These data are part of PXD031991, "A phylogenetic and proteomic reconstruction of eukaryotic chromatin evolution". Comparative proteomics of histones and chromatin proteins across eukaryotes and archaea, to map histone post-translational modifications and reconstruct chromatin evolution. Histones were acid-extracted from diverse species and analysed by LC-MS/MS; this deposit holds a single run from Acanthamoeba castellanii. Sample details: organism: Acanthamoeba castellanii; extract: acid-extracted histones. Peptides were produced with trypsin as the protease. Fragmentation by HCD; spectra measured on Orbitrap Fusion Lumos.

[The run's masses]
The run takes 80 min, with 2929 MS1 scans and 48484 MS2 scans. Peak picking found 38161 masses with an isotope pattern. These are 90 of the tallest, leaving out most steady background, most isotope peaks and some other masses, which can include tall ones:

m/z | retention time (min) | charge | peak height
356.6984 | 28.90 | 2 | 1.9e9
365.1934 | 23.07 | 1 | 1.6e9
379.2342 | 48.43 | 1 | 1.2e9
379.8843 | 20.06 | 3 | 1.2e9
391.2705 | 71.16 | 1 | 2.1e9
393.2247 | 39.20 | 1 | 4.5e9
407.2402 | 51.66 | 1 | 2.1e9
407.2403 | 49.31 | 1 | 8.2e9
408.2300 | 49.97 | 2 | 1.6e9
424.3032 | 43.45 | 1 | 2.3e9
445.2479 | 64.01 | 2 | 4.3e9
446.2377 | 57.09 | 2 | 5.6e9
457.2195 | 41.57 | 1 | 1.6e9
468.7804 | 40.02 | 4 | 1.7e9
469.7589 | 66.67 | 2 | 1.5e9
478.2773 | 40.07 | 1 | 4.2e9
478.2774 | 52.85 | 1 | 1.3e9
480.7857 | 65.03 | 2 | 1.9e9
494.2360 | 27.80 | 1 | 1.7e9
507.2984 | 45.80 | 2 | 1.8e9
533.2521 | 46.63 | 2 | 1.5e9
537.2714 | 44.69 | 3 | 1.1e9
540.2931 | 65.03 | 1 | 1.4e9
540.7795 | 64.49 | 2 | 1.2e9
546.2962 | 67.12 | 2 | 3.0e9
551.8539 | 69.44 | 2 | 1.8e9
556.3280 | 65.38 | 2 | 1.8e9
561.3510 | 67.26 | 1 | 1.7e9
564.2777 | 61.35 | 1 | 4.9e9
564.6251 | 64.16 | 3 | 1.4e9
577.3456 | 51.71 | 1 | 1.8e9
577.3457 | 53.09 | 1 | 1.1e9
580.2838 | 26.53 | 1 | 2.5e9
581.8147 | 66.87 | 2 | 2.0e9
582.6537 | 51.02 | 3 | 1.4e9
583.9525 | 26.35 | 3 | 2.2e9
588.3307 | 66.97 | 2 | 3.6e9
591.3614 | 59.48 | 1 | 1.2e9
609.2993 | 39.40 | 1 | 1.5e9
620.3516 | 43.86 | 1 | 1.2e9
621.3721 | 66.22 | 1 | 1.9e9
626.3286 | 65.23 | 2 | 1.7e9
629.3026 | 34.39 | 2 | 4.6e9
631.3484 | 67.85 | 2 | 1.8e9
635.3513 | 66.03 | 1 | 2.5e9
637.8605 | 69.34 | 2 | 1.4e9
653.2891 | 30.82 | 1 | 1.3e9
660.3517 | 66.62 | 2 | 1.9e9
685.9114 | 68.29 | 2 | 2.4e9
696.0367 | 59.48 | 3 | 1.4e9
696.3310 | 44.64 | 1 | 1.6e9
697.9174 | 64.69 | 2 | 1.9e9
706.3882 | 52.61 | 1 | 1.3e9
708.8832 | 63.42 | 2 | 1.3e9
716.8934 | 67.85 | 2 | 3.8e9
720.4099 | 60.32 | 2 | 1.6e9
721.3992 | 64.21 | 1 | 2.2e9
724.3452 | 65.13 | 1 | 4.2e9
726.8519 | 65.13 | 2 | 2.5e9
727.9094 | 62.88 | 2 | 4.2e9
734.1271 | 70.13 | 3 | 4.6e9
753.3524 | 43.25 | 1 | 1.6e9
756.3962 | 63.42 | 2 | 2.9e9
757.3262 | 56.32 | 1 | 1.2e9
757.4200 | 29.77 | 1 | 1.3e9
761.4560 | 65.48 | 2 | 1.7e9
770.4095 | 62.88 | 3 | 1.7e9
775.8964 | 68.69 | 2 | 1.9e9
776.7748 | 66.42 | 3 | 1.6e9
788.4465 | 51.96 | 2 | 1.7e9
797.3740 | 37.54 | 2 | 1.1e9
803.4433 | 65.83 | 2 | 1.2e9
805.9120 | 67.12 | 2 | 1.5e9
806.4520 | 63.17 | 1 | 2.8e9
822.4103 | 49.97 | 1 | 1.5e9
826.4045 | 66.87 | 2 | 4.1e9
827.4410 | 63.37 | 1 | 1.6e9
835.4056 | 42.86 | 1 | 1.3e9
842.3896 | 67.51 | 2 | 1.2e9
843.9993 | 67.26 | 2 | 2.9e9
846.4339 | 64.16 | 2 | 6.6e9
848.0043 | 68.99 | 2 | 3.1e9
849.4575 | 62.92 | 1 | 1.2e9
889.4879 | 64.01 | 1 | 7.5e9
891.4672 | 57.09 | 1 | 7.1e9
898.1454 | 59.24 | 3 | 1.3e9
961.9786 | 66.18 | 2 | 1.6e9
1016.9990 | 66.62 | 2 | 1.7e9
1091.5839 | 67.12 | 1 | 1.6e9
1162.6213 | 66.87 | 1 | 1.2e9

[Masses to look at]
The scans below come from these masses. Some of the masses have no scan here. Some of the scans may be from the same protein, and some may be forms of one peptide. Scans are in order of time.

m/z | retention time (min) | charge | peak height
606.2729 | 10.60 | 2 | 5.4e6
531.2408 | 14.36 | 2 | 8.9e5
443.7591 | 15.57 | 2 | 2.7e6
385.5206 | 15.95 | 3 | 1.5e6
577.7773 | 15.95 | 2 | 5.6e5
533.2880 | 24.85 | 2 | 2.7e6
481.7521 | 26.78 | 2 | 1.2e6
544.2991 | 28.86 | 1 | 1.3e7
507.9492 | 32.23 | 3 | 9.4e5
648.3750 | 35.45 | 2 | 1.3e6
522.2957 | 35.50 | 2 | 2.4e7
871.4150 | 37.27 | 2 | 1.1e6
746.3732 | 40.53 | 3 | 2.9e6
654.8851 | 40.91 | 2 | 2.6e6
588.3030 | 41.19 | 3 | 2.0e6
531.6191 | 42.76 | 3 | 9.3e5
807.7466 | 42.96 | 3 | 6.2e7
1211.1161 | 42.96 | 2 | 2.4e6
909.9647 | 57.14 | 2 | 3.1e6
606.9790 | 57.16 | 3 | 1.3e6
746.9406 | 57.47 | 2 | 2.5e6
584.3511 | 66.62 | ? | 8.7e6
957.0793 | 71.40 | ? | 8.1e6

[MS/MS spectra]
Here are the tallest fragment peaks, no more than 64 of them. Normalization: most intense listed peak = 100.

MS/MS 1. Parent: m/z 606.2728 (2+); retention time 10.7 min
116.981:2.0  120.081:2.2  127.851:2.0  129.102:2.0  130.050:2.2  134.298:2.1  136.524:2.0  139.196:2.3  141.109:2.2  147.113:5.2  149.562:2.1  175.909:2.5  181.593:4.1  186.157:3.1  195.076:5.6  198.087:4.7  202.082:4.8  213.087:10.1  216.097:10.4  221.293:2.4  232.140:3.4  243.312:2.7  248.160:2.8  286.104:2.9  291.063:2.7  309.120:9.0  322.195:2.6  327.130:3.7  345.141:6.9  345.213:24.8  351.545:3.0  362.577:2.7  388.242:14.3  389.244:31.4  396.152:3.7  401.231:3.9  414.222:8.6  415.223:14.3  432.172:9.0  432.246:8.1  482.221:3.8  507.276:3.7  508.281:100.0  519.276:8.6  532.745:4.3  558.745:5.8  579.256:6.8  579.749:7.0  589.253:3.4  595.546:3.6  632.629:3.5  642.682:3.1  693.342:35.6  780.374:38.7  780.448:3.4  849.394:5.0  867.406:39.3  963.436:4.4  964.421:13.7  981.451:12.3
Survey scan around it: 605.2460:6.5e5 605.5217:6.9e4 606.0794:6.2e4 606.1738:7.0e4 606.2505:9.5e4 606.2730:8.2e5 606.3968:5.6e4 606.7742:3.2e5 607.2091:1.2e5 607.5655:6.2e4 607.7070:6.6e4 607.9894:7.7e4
Peak labels: 147.113: y(1); 248.160: y(2); 345.213: y(3); 432.246: y(4); 519.276: y(5); 693.342: y(7); 780.374: y(8); 867.406: y(9); 981.451: y(10); 130.050: b(1); 345.141: b(3); 432.172: b(4); 129.102: y(1)-H2O; 415.223: y(4)-NH3; 849.394: y(9)-H2O; 963.436: y(10)-H2O; 964.421: y(10)-NH3; 482.221: y(10)-H2O^2+; 532.745: y(11)-H2O^2+; 213.087: b(2)-H2O; 327.130: b(3)-H2O; 198.087: internal-TN-H2O; 202.082: internal-NS; 216.097: internal-TN
Putative peptide: (ac)-STNSSSSSSPTK (confidence 99%)
From: Putative SirA family protein (NVIE_008180, A0A060HIA9, Nitrososphaera viennensis)

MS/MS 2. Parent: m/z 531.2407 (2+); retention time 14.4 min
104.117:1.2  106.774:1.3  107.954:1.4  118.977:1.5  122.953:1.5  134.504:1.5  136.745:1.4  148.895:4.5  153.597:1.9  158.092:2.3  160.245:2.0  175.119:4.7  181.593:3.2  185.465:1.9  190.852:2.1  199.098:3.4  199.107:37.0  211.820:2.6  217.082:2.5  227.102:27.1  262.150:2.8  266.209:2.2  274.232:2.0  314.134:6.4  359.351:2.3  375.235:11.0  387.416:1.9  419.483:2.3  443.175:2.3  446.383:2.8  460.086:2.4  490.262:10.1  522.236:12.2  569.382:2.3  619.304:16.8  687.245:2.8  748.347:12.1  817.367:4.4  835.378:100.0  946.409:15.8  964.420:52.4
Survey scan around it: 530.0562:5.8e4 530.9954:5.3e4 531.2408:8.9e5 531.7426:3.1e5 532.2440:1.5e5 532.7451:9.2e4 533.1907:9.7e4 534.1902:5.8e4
Peak labels: 175.119: y(1); 262.150: y(2); 375.235: y(3); 490.262: y(4); 619.304: y(5); 748.347: y(6); 835.378: y(7); 964.420: y(8); 227.102: b(2); 314.134: b(3); 443.175: b(4); 687.245: b(6); 158.092: y(1)-NH3; 817.367: y(7)-H2O; 946.409: y(8)-H2O; 199.107: a(2); 522.236: parent-H2O^2+; 217.082: internal-ES
Putative peptide: PESEEDISR (confidence 99%)
From: Putative SirA family protein (NVIE_008180, A0A060HIA9, Nitrososphaera viennensis)

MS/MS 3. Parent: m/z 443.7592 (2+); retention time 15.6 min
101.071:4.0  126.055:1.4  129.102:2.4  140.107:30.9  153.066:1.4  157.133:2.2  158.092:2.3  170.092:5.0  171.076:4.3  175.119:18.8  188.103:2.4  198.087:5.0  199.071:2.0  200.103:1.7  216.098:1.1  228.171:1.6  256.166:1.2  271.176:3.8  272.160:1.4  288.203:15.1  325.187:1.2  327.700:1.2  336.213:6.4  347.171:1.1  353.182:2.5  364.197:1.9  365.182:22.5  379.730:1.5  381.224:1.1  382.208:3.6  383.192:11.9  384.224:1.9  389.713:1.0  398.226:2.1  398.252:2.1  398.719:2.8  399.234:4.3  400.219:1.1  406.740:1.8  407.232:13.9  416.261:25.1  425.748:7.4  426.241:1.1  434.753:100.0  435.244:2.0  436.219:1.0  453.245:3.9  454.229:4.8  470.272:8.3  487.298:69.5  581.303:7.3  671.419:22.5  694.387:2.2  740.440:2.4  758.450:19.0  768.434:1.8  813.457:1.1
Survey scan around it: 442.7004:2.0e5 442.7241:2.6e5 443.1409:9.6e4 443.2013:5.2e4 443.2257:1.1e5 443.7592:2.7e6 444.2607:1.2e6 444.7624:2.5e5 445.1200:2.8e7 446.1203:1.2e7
Peak labels: 175.119: y(1); 288.203: y(2); 416.261: y(3); 487.298: y(4); 671.419: y(5); 336.213: y(5)^2+; 758.450: y(6); 379.730: y(6)^2+; 216.098: b(2); 400.219: b(3); 158.092: y(1)-NH3; 271.176: y(2)-NH3; 398.252: y(3)-H2O; 399.234: y(3)-NH3; 470.272: y(4)-NH3; 327.700: y(5)-NH3^2+; 740.440: y(6)-H2O; 198.087: b(2)-H2O; 199.071: b(2)-NH3; 382.208: b(3)-H2O; 383.192: b(3)-NH3; 453.245: b(4)-H2O; 454.229: b(4)-NH3; 581.303: b(5)-H2O; 694.387: b(6)-H2O; 101.071: a(1); 188.103: a(2); 434.753: parent-H2O^2+; 435.244: parent-NH3^2+; 200.103: internal-AQ; 228.171: internal-K(prop)A-CO; 256.166: internal-K(prop)A; 272.160: internal-SK(prop); 384.224: internal-K(prop)AQ
Putative peptide: QSK(prop)AQIR (confidence 90%)
From: Uncharacterized protein (NVIE_011440, A0A060HFI8, Nitrososphaera viennensis)

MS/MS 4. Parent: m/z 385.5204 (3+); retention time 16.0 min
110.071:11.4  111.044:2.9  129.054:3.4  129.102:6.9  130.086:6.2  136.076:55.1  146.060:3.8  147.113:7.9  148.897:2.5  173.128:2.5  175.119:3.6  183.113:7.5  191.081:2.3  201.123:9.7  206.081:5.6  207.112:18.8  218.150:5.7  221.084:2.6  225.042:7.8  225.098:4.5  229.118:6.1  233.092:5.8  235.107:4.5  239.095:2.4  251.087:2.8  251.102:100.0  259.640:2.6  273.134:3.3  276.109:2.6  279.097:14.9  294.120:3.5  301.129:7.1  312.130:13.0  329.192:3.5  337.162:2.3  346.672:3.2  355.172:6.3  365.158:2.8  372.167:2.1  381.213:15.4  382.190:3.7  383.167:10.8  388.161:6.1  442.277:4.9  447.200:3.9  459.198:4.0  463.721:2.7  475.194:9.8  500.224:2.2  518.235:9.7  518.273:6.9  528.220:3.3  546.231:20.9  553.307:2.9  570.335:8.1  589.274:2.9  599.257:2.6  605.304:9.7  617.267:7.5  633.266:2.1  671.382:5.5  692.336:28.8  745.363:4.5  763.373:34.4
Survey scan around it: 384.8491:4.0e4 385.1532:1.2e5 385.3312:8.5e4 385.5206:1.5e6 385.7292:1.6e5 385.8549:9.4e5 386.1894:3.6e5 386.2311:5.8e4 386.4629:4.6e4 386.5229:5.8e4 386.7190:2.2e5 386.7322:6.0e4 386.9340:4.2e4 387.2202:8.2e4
Peak labels: 147.113: y(1); 218.150: y(2); 381.213: y(3); 518.273: y(4); 259.640: y(4)^2+; 605.304: y(5); 692.336: y(6); 346.672: y(6)^2+; 763.373: y(7); 382.190: y(7)^2+; 463.721: y(8)^2+; 229.118: b(2); 129.102: y(1)-H2O; 130.086: y(1)-NH3; 745.363: y(7)-H2O; 201.123: a(2); 294.120: internal-SSH-H2O; 312.130: internal-SSH; 372.167: internal-HYA; 383.167: internal-ASSH; 388.161: internal-SHY; 459.198: internal-SHYA; 475.194: internal-SSHY; 110.071: Imm-H; 136.076: Imm-Y
Putative peptide: IDYASSHYAK (confidence 99%)
From: Roadblock/LAMTOR2 domain-containing protein (NVIE_016030, A0A060HKV5, Nitrososphaera viennensis)

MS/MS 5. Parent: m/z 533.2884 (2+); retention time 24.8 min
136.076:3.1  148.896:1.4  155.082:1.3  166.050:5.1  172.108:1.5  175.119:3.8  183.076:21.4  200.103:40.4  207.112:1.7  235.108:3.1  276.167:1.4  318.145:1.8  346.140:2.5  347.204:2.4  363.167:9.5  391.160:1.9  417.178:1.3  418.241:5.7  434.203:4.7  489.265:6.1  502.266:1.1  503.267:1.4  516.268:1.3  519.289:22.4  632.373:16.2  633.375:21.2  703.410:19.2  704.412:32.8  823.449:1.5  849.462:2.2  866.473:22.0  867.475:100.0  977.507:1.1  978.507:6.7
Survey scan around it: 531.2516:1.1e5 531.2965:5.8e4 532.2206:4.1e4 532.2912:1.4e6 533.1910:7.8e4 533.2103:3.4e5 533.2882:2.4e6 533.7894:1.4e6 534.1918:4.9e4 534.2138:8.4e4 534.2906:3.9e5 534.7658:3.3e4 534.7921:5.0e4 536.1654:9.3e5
Peak labels: 175.119: y(1); 276.167: y(2); 347.204: y(3); 418.241: y(4); 519.289: y(5); 632.373: y(6); 703.410: y(7); 866.473: y(8); 200.103: b(2); 363.167: b(3); 434.203: b(4); 502.266: y(5)-NH3; 977.507: y(9)-NH3; 183.076: b(2)-NH3; 346.140: b(3)-NH3; 417.178: b(4)-NH3; 172.108: a(2); 207.112: internal-YA-CO; 235.108: internal-YA; 136.076: Imm-Y
Putative peptide: AQYAITAATR (confidence 99%)
From: Roadblock/LAMTOR2 domain-containing protein (NVIE_016030, A0A060HKV5, Nitrososphaera viennensis)

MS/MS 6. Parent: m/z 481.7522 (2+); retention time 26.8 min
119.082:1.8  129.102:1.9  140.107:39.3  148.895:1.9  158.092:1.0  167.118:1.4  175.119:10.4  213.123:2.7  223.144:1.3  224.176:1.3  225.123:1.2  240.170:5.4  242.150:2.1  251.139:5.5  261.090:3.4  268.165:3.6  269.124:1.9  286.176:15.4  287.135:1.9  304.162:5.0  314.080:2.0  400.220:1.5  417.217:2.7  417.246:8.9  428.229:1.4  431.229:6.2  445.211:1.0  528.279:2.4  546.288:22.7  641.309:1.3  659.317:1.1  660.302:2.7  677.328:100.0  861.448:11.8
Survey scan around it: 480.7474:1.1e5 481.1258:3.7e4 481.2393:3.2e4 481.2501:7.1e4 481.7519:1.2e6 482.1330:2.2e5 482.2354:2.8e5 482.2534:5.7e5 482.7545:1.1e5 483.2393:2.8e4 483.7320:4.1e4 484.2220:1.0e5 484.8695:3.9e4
Peak labels: 175.119: y(1); 304.162: y(2); 417.246: y(3); 546.288: y(4); 677.328: y(5); 861.448: y(6); 431.229: y(6)^2+; 286.176: b(2); 417.217: b(3); 158.092: y(1)-NH3; 287.135: y(2)-NH3; 400.220: y(3)-NH3; 528.279: y(4)-H2O; 659.317: y(5)-H2O; 660.302: y(5)-NH3; 268.165: b(2)-H2O; 261.090: internal-ME; 445.211: internal-K(prop)ME
Putative peptide: TK(prop)MEIER (confidence 90%)
From: Putative SirA family protein (NVIE_008180, A0A060HIA9, Nitrososphaera viennensis)

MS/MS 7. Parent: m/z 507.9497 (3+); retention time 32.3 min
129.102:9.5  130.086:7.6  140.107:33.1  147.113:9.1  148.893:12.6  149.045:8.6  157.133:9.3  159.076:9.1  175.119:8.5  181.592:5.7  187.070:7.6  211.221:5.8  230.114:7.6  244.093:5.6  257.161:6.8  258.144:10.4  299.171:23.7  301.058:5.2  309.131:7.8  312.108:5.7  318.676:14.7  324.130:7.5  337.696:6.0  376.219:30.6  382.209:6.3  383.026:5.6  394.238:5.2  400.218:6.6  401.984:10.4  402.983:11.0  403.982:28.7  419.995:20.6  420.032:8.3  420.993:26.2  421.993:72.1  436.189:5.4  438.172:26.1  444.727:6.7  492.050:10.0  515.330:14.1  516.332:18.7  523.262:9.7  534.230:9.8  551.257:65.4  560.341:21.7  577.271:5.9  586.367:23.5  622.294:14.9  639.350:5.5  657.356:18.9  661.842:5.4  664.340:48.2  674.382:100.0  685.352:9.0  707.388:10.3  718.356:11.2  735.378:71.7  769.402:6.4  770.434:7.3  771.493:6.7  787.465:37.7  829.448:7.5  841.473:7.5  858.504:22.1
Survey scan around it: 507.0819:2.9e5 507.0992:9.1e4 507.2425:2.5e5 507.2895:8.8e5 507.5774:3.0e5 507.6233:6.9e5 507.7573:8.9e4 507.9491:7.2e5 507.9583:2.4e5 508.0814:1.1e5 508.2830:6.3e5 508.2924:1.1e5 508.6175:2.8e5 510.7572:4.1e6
Peak labels: 147.113: y(1); 376.219: y(3); 560.341: y(4); 674.382: y(5); 337.696: y(5)^2+; 787.465: y(6); 394.238: y(6)^2+; 858.504: y(7); 309.131: b(3); 438.172: b(4); 551.257: b(5); 664.340: b(6); 735.378: b(7); 129.102: y(1)-H2O; 130.086: y(1)-NH3; 257.161: y(2)-H2O; 258.144: y(2)-NH3; 657.356: y(5)-NH3; 770.434: y(6)-NH3; 841.473: y(7)-NH3; 534.230: b(5)-NH3; 718.356: b(7)-NH3; 523.262: a(5); 707.388: a(7); 230.114: internal-TQ; 299.171: internal-NK(prop); 324.130: internal-GHE; 382.209: internal-NK(prop)T-H2O; 400.218: internal-NK(prop)T
Putative peptide: NGHELLAINK(prop)TQK (confidence 90%)
From: Putative SirA family protein (NVIE_008180, A0A060HIA9, Nitrososphaera viennensis)

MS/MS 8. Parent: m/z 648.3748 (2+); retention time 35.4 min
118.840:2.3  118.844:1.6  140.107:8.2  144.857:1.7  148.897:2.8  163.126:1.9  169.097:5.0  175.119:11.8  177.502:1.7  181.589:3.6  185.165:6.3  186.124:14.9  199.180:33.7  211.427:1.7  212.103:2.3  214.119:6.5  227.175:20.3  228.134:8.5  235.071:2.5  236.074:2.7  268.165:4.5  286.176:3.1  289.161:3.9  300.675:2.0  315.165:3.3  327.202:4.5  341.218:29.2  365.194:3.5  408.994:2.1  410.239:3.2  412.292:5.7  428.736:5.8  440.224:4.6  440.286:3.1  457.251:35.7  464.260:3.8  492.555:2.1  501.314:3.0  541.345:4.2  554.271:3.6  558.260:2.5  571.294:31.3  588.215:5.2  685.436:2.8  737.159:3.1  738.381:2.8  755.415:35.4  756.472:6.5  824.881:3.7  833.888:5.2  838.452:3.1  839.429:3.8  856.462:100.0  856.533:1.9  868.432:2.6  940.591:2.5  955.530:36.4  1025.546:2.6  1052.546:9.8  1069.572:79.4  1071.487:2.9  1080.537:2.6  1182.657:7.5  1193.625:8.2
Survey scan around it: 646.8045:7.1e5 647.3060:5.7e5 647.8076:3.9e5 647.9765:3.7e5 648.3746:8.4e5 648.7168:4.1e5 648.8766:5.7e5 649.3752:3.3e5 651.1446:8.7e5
Peak labels: 175.119: y(1); 289.161: y(2); 457.251: y(4); 571.294: y(5); 755.415: y(6); 856.462: y(7); 428.736: y(7)^2+; 955.530: y(8); 1069.572: y(9); 1182.657: y(10); 227.175: b(2); 341.218: b(3); 440.286: b(4); 440.224: y(4)-NH3; 554.271: y(5)-NH3; 738.381: y(6)-NH3; 838.452: y(7)-H2O; 839.429: y(7)-NH3; 1052.546: y(9)-NH3; 199.180: a(2); 412.292: a(4); 169.097: internal-PA; 186.124: internal-NV-CO; 212.103: internal-NP; 214.119: internal-NV; 228.134: internal-LN; 268.165: internal-TK(prop)-H2O; 286.176: internal-TK(prop); 315.165: internal-NVT; 327.202: internal-LNV
Putative peptide: ILNVTK(prop)NPANR (confidence 90%)
From: Small ribosomal subunit protein eS8 (rps8e, A0A060HMZ5, Nitrososphaera viennensis)

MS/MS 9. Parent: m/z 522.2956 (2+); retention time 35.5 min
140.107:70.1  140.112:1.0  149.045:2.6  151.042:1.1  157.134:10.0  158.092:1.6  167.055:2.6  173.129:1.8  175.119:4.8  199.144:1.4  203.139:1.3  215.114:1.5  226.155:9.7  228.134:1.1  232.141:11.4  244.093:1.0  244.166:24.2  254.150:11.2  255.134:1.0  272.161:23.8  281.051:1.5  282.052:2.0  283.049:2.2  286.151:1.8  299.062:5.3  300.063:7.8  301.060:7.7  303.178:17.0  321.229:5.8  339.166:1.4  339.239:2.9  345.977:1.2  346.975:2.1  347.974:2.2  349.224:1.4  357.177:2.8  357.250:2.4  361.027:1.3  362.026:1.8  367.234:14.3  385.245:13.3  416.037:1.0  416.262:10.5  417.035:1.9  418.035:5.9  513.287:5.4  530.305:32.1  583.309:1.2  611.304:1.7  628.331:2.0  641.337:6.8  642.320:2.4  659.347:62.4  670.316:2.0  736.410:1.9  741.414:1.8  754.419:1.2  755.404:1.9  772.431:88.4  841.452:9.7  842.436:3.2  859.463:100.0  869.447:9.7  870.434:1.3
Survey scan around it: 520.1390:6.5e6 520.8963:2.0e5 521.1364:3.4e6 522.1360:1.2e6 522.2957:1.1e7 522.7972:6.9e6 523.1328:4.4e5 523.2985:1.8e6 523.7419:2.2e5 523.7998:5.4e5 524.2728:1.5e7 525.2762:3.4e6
Peak labels: 175.119: y(1); 232.141: y(2); 303.178: y(3); 416.262: y(4); 530.305: y(5); 659.347: y(6); 772.431: y(7); 859.463: y(8); 272.161: b(2); 385.245: b(3); 628.331: b(5); 741.414: b(6); 158.092: y(1)-NH3; 215.114: y(2)-NH3; 286.151: y(3)-NH3; 641.337: y(6)-H2O; 642.320: y(6)-NH3; 754.419: y(7)-H2O; 755.404: y(7)-NH3; 841.452: y(8)-H2O; 842.436: y(8)-NH3; 254.150: b(2)-H2O; 255.134: b(2)-NH3; 367.234: b(3)-H2O; 611.304: b(5)-NH3; 157.134: a(1); 244.166: a(2); 357.250: a(3); 513.287: parent-H2O^2+; 228.134: internal-NL; 244.093: internal-EN; 339.166: internal-IEN-H2O; 357.177: internal-IEN
Putative peptide: K(prop)SIENLAGR (confidence 75%); (prop)-KSIENLAGR (confidence 15%)
From: Small ribosomal subunit protein eS8 (rps8e, A0A060HMZ5, Nitrososphaera viennensis)

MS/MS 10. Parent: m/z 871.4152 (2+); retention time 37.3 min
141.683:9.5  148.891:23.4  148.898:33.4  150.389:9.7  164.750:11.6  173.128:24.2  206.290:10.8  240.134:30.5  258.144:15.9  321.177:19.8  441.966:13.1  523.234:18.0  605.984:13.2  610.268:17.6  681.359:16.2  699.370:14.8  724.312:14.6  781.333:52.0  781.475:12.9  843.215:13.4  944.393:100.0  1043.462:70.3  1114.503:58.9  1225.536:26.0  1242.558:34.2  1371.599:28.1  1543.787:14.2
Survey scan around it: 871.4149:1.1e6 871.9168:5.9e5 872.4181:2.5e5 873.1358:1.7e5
Peak labels: 321.177: y(3); 523.234: y(5); 610.268: y(6); 724.312: y(7); 781.333: y(8); 944.393: y(9); 1043.462: y(10); 1114.503: y(11); 1242.558: y(12); 1371.599: y(13); 258.144: b(3); 699.370: b(7); 1225.536: y(12)-NH3; 240.134: b(3)-H2O; 681.359: b(7)-H2O
Putative peptide: VASLEQAVYGNSSDSSK (confidence 99%)
From: Uncharacterized protein (NVIE_011440, A0A060HFI8, Nitrososphaera viennensis)

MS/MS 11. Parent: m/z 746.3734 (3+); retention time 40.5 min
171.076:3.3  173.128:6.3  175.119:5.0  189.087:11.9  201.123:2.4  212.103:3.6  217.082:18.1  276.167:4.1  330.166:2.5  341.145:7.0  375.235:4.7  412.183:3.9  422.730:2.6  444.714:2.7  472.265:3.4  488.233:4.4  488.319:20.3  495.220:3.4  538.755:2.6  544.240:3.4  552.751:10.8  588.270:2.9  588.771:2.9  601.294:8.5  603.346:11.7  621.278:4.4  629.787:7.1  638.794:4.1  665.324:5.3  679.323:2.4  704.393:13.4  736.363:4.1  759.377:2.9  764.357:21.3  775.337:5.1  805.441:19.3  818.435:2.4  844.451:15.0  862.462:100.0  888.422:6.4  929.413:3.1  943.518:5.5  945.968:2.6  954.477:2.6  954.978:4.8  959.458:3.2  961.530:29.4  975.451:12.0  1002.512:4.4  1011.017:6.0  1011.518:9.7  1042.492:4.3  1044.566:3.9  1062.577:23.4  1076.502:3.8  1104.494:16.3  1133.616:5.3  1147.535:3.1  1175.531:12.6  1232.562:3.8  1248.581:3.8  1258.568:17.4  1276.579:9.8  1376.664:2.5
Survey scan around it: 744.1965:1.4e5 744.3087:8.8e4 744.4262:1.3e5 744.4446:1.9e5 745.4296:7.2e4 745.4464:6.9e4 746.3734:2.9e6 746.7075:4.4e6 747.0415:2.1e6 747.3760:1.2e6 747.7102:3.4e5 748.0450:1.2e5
Peak labels: 175.119: y(1); 276.167: y(2); 375.235: y(3); 488.319: y(4); 603.346: y(5); 704.393: y(6); 805.441: y(7); 862.462: y(8); 961.530: y(9); 1062.577: y(10); 1133.616: y(11); 954.477: y(17)^2+; 1011.017: y(18)^2+; 217.082: b(2); 330.166: b(3); 601.294: b(5); 764.357: b(6); 975.451: b(8); 488.233: b(8)^2+; 1104.494: b(9); 552.751: b(9)^2+; 1175.531: b(10); 588.270: b(10)^2+; 1276.579: b(11); 638.794: b(11)^2+; 844.451: y(8)-H2O; 422.730: y(8)-H2O^2+; 943.518: y(9)-H2O; 472.265: y(9)-H2O^2+; 1044.566: y(10)-H2O; 945.968: y(17)-NH3^2+; 1002.512: y(18)-NH3^2+; 544.240: b(9)-NH3^2+; 1258.568: b(11)-H2O; 629.787: b(11)-H2O^2+; 679.323: b(12)-H2O^2+; 189.087: a(2); 736.363: a(6); 1076.502: a(9); 1147.535: a(10); 1248.581: a(11); 173.128: internal-TV-CO; 201.123: internal-TV; 212.103: internal-PN; 341.145: internal-PNE; 412.183: internal-PNEA; 588.771: b(10)^2+ iso1; 954.978: y(17)^2+ iso1; 1011.518: y(18)^2+ iso1
Putative peptide: SEIDRYPNEATVGTTDIVTR (confidence 99%)
From: Small ribosomal subunit protein eS8 (rps8e, A0A060HMZ5, Nitrososphaera viennensis)

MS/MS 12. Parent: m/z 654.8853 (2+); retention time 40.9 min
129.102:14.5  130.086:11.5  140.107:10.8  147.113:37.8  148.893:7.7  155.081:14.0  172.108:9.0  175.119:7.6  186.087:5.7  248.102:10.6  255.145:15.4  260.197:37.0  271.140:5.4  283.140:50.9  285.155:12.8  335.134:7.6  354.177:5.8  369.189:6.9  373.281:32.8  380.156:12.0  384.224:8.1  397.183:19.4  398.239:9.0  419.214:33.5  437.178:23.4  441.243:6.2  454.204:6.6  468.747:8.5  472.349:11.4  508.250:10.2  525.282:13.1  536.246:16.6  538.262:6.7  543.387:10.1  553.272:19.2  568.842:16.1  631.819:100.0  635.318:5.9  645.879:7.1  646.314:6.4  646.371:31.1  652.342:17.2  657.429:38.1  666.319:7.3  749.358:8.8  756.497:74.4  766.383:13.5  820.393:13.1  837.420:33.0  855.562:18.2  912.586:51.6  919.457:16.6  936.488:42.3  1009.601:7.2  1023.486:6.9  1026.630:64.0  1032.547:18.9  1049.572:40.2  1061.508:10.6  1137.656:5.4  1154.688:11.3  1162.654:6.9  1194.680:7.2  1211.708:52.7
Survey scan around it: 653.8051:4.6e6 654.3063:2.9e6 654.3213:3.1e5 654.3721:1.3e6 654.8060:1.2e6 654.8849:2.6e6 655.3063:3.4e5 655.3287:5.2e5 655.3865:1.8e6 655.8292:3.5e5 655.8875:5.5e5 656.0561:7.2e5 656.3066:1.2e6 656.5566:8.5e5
Peak labels: 147.113: y(1); 260.197: y(2); 373.281: y(3); 472.349: y(4); 543.387: y(5); 657.429: y(6); 756.497: y(7); 855.562: y(8); 912.586: y(9); 1026.630: y(10); 1154.688: y(11); 1211.708: y(12); 155.081: b(2); 283.140: b(3); 397.183: b(4); 454.204: b(5); 553.272: b(6); 652.342: b(7); 766.383: b(8); 837.420: b(9); 936.488: b(10); 1049.572: b(11); 1162.654: b(12); 129.102: y(1)-H2O; 130.086: y(1)-NH3; 1009.601: y(10)-NH3; 1137.656: y(11)-NH3; 1194.680: y(12)-NH3; 380.156: b(4)-NH3; 437.178: b(5)-NH3; 536.246: b(6)-NH3; 635.318: b(7)-NH3; 749.358: b(8)-NH3; 820.393: b(9)-NH3; 919.457: b(10)-NH3; 1032.547: b(11)-NH3; 255.145: a(3); 369.189: a(4); 645.879: parent-H2O^2+; 646.371: parent-NH3^2+; 186.087: internal-GQ; 271.140: internal-NGV; 285.155: internal-VNA; 384.224: internal-VVNA; 398.239: internal-NAVL
Putative peptide: PGQNGVVNAVLIK (confidence 99%)
From: Small ribosomal subunit protein eS8 (rps8e, A0A060HMZ5, Nitrososphaera viennensis)

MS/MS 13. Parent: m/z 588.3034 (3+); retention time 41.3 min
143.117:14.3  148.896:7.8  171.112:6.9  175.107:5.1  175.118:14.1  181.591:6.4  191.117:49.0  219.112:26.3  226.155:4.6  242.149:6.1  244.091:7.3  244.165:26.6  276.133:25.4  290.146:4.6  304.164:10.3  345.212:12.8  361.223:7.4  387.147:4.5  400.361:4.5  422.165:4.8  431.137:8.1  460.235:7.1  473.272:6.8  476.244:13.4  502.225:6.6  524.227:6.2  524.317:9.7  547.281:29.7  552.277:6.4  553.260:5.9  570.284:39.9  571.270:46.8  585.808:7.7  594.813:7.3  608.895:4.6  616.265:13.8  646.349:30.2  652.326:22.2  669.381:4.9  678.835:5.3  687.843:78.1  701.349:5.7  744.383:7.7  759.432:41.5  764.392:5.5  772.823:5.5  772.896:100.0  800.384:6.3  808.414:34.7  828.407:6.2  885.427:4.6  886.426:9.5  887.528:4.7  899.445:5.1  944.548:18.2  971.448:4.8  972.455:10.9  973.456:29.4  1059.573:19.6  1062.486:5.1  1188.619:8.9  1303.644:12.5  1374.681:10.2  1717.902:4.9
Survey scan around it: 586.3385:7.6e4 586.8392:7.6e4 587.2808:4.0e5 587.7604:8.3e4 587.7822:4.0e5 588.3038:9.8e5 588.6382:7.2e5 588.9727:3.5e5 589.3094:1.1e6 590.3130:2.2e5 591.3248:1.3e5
Peak labels: 175.118: y(1); 304.164: y(2); 476.244: y(4); 547.281: y(5); 646.349: y(6); 759.432: y(7); 887.528: y(8); 944.548: y(9); 1059.573: y(10); 1188.619: y(11); 594.813: y(11)^2+; 1303.644: y(12); 652.326: y(12)^2+; 1374.681: y(13); 687.843: y(13)^2+; 744.383: y(14)^2+; 772.896: y(15)^2+; 808.414: y(16)^2+; 219.112: b(2); 276.133: b(3); 585.808: y(11)-H2O^2+; 678.835: y(13)-H2O^2+; 191.117: a(2); 143.117: internal-GI-CO; 171.112: internal-GI; 242.149: internal-AGI; 431.137: internal-ADED
Putative peptide: FAGIADEDGKLVATAER (confidence 99%)
From: Roadblock/LAMTOR2 domain-containing protein (NVIE_016030, A0A060HKV5, Nitrososphaera viennensis)

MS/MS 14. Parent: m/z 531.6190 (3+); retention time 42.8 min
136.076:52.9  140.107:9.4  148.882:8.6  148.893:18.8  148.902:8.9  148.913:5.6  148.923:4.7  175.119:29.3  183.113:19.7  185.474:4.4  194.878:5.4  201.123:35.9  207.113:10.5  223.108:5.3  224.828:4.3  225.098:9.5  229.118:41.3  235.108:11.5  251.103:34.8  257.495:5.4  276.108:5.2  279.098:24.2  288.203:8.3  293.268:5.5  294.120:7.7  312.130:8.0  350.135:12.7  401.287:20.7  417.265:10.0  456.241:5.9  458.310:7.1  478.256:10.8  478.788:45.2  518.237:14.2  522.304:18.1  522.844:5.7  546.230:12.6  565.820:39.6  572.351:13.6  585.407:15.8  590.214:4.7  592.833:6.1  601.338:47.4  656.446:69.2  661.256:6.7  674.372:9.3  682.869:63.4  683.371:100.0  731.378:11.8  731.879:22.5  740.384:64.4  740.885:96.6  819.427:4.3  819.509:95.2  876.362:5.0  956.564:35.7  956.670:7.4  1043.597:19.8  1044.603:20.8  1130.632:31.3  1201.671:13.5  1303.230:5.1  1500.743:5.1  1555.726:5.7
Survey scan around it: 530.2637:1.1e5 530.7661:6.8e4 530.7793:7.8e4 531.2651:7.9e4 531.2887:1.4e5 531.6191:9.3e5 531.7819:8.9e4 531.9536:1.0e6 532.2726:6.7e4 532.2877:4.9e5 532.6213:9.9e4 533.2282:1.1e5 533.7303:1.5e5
Against scan 4, the neutral mass is about 438.30 Da heavier. The peaks in common include that scan's b(2). Moved by the same mass, divided by the ion's charge: scan 4's y(1) to 585.407 (y(4) here), y(2) to 656.446 (y(5) here), y(3) to 819.509 (y(6) here), y(4) to 956.564 (y(7) here), y(4)^2+ to 478.788 (y(7)^2+ here).
Peak labels: 175.119: y(1); 288.203: y(2); 401.287: y(3); 585.407: y(4); 656.446: y(5); 819.509: y(6); 956.564: y(7); 478.788: y(7)^2+; 1043.597: y(8); 522.304: y(8)^2+; 1130.632: y(9); 565.820: y(9)^2+; 1201.671: y(10); 601.338: y(10)^2+; 682.869: y(11)^2+; 740.384: y(12)^2+; 229.118: b(2); 731.378: y(12)-H2O^2+; 201.123: a(2); 207.113: internal-YA-CO; 225.098: internal-SH; 235.108: internal-YA; 251.103: internal-DY-CO; 279.098: internal-DY; 294.120: internal-SSH-H2O; 312.130: internal-SSH; 350.135: internal-DYA; 136.076: Imm-Y; 683.371: y(11)^2+ iso1; 740.885: y(12)^2+ iso1; 1044.603: y(8) iso1
Putative peptide: IDYASSHYAK(prop)LIR (confidence 90%)
From: Roadblock/LAMTOR2 domain-containing protein (NVIE_016030, A0A060HKV5, Nitrososphaera viennensis)

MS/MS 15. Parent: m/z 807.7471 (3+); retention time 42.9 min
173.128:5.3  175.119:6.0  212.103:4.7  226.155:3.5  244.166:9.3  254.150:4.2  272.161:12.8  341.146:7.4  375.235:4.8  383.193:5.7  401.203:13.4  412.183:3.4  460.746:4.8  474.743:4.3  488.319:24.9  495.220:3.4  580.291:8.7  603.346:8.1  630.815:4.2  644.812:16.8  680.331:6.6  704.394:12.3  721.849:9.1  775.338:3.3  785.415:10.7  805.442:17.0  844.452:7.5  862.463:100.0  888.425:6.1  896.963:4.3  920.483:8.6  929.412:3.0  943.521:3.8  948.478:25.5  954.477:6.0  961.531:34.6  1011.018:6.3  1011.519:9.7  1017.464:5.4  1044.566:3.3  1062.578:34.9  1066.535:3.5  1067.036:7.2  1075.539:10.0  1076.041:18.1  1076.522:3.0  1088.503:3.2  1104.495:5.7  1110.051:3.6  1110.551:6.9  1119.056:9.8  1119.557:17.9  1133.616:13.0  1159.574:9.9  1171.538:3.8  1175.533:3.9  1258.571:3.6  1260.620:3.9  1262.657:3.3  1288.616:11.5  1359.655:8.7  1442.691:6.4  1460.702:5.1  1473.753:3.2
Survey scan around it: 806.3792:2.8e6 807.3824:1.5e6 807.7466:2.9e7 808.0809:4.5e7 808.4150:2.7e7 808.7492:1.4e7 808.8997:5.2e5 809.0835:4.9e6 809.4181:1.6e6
Against scan 11, the neutral mass is about 184.12 Da heavier. The peaks in common include scan 11's y(6), y(7), y(8), y(9), y(10), y(11), y(17)^2+ and y(18)^2+. Moved by the same mass, divided by the ion's charge: that scan's b(2) to 401.203 (b(3) here), b(5) to 785.415 (b(6) here), b(6) to 948.478 (b(7) here), b(8) to 1159.574 (b(9) here), b(8)^2+ to 580.291 (b(9)^2+ here).
Peak labels: 175.119: y(1); 375.235: y(3); 488.319: y(4); 603.346: y(5); 704.394: y(6); 805.442: y(7); 862.463: y(8); 961.531: y(9); 1062.578: y(10); 1133.616: y(11); 1262.657: y(12); 1473.753: y(14); 896.963: y(16)^2+; 954.477: y(17)^2+; 1011.018: y(18)^2+; 1075.539: y(19)^2+; 1119.056: y(20)^2+; 272.161: b(2); 401.203: b(3); 785.415: b(6); 948.478: b(7); 474.743: b(7)^2+; 1159.574: b(9); 580.291: b(9)^2+; 1288.616: b(10); 644.812: b(10)^2+; 1359.655: b(11); 680.331: b(11)^2+; 1460.702: b(12); 844.452: y(8)-H2O; 943.521: y(9)-H2O; 1044.566: y(10)-H2O; 1066.535: y(19)-H2O^2+; 1067.036: y(19)-NH3^2+; 1110.051: y(20)-H2O^2+; 1110.551: y(20)-NH3^2+; 254.150: b(2)-H2O; 383.193: b(3)-H2O; 1442.691: b(12)-H2O; 721.849: b(12)-H2O^2+; 244.166: a(2); 920.483: a(7); 1260.620: a(10); 212.103: internal-PN; 341.146: internal-PNE; 412.183: internal-PNEA; 1011.519: y(18)^2+ iso1; 1076.041: y(19)^2+ iso1; 1119.557: y(20)^2+ iso1
Putative peptide: K(prop)SEIDRYPNEATVGTTDIVTR (confidence 75%); (prop)-KSEIDRYPNEATVGTTDIVTR (confidence 15%)
From: Small ribosomal subunit protein eS8 (rps8e, A0A060HMZ5, Nitrososphaera viennensis)

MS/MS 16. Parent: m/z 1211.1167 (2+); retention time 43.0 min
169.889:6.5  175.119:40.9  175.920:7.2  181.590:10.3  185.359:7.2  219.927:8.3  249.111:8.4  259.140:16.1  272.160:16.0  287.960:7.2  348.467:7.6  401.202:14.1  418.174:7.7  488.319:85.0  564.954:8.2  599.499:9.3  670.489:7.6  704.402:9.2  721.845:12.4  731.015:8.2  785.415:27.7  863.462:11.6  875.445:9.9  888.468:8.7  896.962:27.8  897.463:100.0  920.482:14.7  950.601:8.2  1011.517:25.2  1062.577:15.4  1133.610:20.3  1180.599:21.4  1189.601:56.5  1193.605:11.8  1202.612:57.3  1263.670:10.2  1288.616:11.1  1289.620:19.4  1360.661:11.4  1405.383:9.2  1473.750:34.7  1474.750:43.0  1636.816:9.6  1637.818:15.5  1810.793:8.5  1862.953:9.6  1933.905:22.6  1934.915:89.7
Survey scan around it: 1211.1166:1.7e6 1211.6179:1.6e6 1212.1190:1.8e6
Compared with scan 11, this peptide measures about 184.12 Da heavier. Recurring here: that scan's y(1), y(4), y(10) and y(11). Moved by the same mass: that scan's b(2) to 401.202 (b(3) here), b(5) to 785.415 (b(6) here), b(9) to 1288.616 (b(10) here).
Peak labels: 175.119: y(1); 488.319: y(4); 1062.577: y(10); 1133.610: y(11); 1473.750: y(14); 1636.816: y(15); 896.962: y(16)^2+; 272.160: b(2); 401.202: b(3); 785.415: b(6); 1288.616: b(10); 1933.905: b(17); 259.140: y(2)-NH3; 721.845: b(12)-H2O^2+; 1202.612: parent-NH3^2+; 1474.750: y(14) iso1; 1637.818: y(15) iso1
Putative peptide: K(prop)SEIDRYPNEATVGTTDIVTR (confidence 80%); (prop)-KSEIDRYPNEATVGTTDIVTR (confidence 5%)
From: Small ribosomal subunit protein eS8 (rps8e, A0A060HMZ5, Nitrososphaera viennensis)

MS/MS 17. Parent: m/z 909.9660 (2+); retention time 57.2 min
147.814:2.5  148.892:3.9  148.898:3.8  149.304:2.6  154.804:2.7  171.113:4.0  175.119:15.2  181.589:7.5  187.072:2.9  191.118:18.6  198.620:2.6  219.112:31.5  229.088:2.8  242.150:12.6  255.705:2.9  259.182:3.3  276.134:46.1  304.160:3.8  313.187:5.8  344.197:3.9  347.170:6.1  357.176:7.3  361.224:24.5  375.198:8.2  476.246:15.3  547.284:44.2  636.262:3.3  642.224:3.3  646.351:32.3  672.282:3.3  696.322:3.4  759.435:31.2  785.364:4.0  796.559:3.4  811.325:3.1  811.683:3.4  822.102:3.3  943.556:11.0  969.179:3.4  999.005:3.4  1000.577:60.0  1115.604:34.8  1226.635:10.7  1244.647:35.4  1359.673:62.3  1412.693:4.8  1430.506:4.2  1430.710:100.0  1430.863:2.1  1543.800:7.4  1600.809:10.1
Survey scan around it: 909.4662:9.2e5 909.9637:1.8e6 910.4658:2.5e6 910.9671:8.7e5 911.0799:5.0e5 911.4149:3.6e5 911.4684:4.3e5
Compared with scan 13, the neutral mass is about 56.03 Da heavier. Shared peaks include scan 13's b(2), b(3), y(1), y(2), y(4), y(5), y(6) and y(7). Shifted by that mass: that scan's y(8) to 943.556, y(9) to 1000.577, y(10) to 1115.604, y(11) to 1244.647, y(12) to 1359.673.
Peak labels: 175.119: y(1); 304.160: y(2); 375.198: y(3); 476.246: y(4); 547.284: y(5); 646.351: y(6); 759.435: y(7); 943.556: y(8); 1000.577: y(9); 1115.604: y(10); 1244.647: y(11); 1359.673: y(12); 1430.710: y(13); 1543.800: y(14); 1600.809: y(15); 219.112: b(2); 276.134: b(3); 1226.635: y(11)-H2O; 1412.693: y(13)-H2O; 191.118: a(2); 171.113: internal-GI; 187.072: internal-AD; 242.150: internal-GK(prop); 313.187: internal-AGIA; 357.176: internal-DGK(prop)
Putative peptide: FAGIADEDGK(prop)LVATAER (confidence 90%)
From: Roadblock/LAMTOR2 domain-containing protein (NVIE_016030, A0A060HKV5, Nitrososphaera viennensis)

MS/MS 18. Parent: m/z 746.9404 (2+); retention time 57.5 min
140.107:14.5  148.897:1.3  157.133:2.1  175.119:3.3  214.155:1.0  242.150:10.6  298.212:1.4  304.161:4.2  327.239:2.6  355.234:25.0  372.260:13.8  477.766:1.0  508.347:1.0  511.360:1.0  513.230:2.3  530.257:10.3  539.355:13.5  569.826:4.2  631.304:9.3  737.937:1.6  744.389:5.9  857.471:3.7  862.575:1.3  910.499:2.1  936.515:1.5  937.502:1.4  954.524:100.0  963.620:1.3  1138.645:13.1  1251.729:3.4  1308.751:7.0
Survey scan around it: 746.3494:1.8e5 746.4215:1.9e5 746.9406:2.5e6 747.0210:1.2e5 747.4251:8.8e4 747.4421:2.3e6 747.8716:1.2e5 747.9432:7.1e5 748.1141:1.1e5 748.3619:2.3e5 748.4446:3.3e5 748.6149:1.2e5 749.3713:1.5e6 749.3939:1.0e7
Peak labels: 175.119: y(1); 304.161: y(2); 530.257: y(4); 631.304: y(5); 744.389: y(6); 857.471: y(7); 954.524: y(8); 477.766: y(8)^2+; 1138.645: y(9); 569.826: y(9)^2+; 1251.729: y(10); 1308.751: y(11); 242.150: b(2); 355.234: b(3); 539.355: b(4); 862.575: b(7); 963.620: b(8); 513.230: y(4)-NH3; 936.515: y(8)-H2O; 937.502: y(8)-NH3; 157.133: a(1); 214.155: a(2); 327.239: a(3); 511.360: a(4); 737.937: parent-H2O^2+; 298.212: internal-LK(prop); 508.347: internal-LK(prop)PL
Putative peptide: (prop)-KGLK(prop)PLLTPEER (confidence 60%); K(prop)GLK(prop)PLLTPEER (confidence 25%)
From: Roadblock/LAMTOR2 domain-containing protein (NVIE_016030, A0A060HKV5, Nitrososphaera viennensis)

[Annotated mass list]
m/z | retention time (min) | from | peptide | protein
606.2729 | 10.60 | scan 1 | (ac)-STNSSSSSSPTK | Putative SirA family protein (A0A060HIA9)
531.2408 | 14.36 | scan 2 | PESEEDISR | Putative SirA family protein (A0A060HIA9)
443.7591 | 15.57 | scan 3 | QSK(prop)AQIR | Uncharacterized protein (A0A060HFI8)
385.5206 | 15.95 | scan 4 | IDYASSHYAK | Roadblock/LAMTOR2 domain-containing protein (A0A060HKV5)
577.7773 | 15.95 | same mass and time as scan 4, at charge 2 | IDYASSHYAK | Roadblock/LAMTOR2 domain-containing protein (A0A060HKV5)
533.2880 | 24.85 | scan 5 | AQYAITAATR | Roadblock/LAMTOR2 domain-containing protein (A0A060HKV5)
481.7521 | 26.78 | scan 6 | TK(prop)MEIER | Putative SirA family protein (A0A060HIA9)
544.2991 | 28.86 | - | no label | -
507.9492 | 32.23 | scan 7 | NGHELLAINK(prop)TQK | Putative SirA family protein (A0A060HIA9)
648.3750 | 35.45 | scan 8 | ILNVTK(prop)NPANR | rps8e
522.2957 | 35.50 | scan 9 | K(prop)SIENLAGR (site uncertain) | rps8e
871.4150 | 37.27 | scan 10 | VASLEQAVYGNSSDSSK | Uncharacterized protein (A0A060HFI8)
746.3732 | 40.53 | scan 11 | SEIDRYPNEATVGTTDIVTR | rps8e
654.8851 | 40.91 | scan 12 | PGQNGVVNAVLIK | rps8e
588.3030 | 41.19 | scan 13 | FAGIADEDGKLVATAER | Roadblock/LAMTOR2 domain-containing protein (A0A060HKV5)
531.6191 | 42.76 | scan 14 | IDYASSHYAK(prop)LIR | Roadblock/LAMTOR2 domain-containing protein (A0A060HKV5)
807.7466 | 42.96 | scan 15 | K(prop)SEIDRYPNEATVGTTDIVTR (site uncertain) | rps8e
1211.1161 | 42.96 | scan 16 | K(prop)SEIDRYPNEATVGTTDIVTR (site uncertain) | rps8e
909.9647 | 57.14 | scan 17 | FAGIADEDGK(prop)LVATAER | Roadblock/LAMTOR2 domain-containing protein (A0A060HKV5)
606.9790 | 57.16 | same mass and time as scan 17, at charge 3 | FAGIADEDGK(prop)LVATAER | Roadblock/LAMTOR2 domain-containing protein (A0A060HKV5)
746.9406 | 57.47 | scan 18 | (prop)-KGLK(prop)PLLTPEER (site uncertain) | Roadblock/LAMTOR2 domain-containing protein (A0A060HKV5)
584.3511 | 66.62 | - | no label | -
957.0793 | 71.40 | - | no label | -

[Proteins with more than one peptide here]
- Scans 1, 2, 6 and 7: 4 peptides of Putative SirA family protein (NVIE_008180, A0A060HIA9, Nitrososphaera viennensis). These scans cover residues 2-13, 29-35, 49-57 and 62-74 of its 84 residues.
- Scans 3 and 10: 2 peptides of Uncharacterized protein (NVIE_011440, A0A060HFI8, Nitrososphaera viennensis). These scans cover residues 39-55 and 88-94 of its 154 residues.
- Scans 4, 5, 13, 14, 17 and 18: 5 peptides of Roadblock/LAMTOR2 domain-containing protein (NVIE_016030, A0A060HKV5, Nitrososphaera viennensis). These scans cover residues 23-61 and 75-87 of its 136 residues.
- Scans 8, 9, 11, 12, 15 and 16: 5 peptides of Small ribosomal subunit protein eS8 (rps8e, A0A060HMZ5, Nitrososphaera viennensis). These scans cover residues 3-11, 26-46, 78-88 and 115-127 of its 130 residues.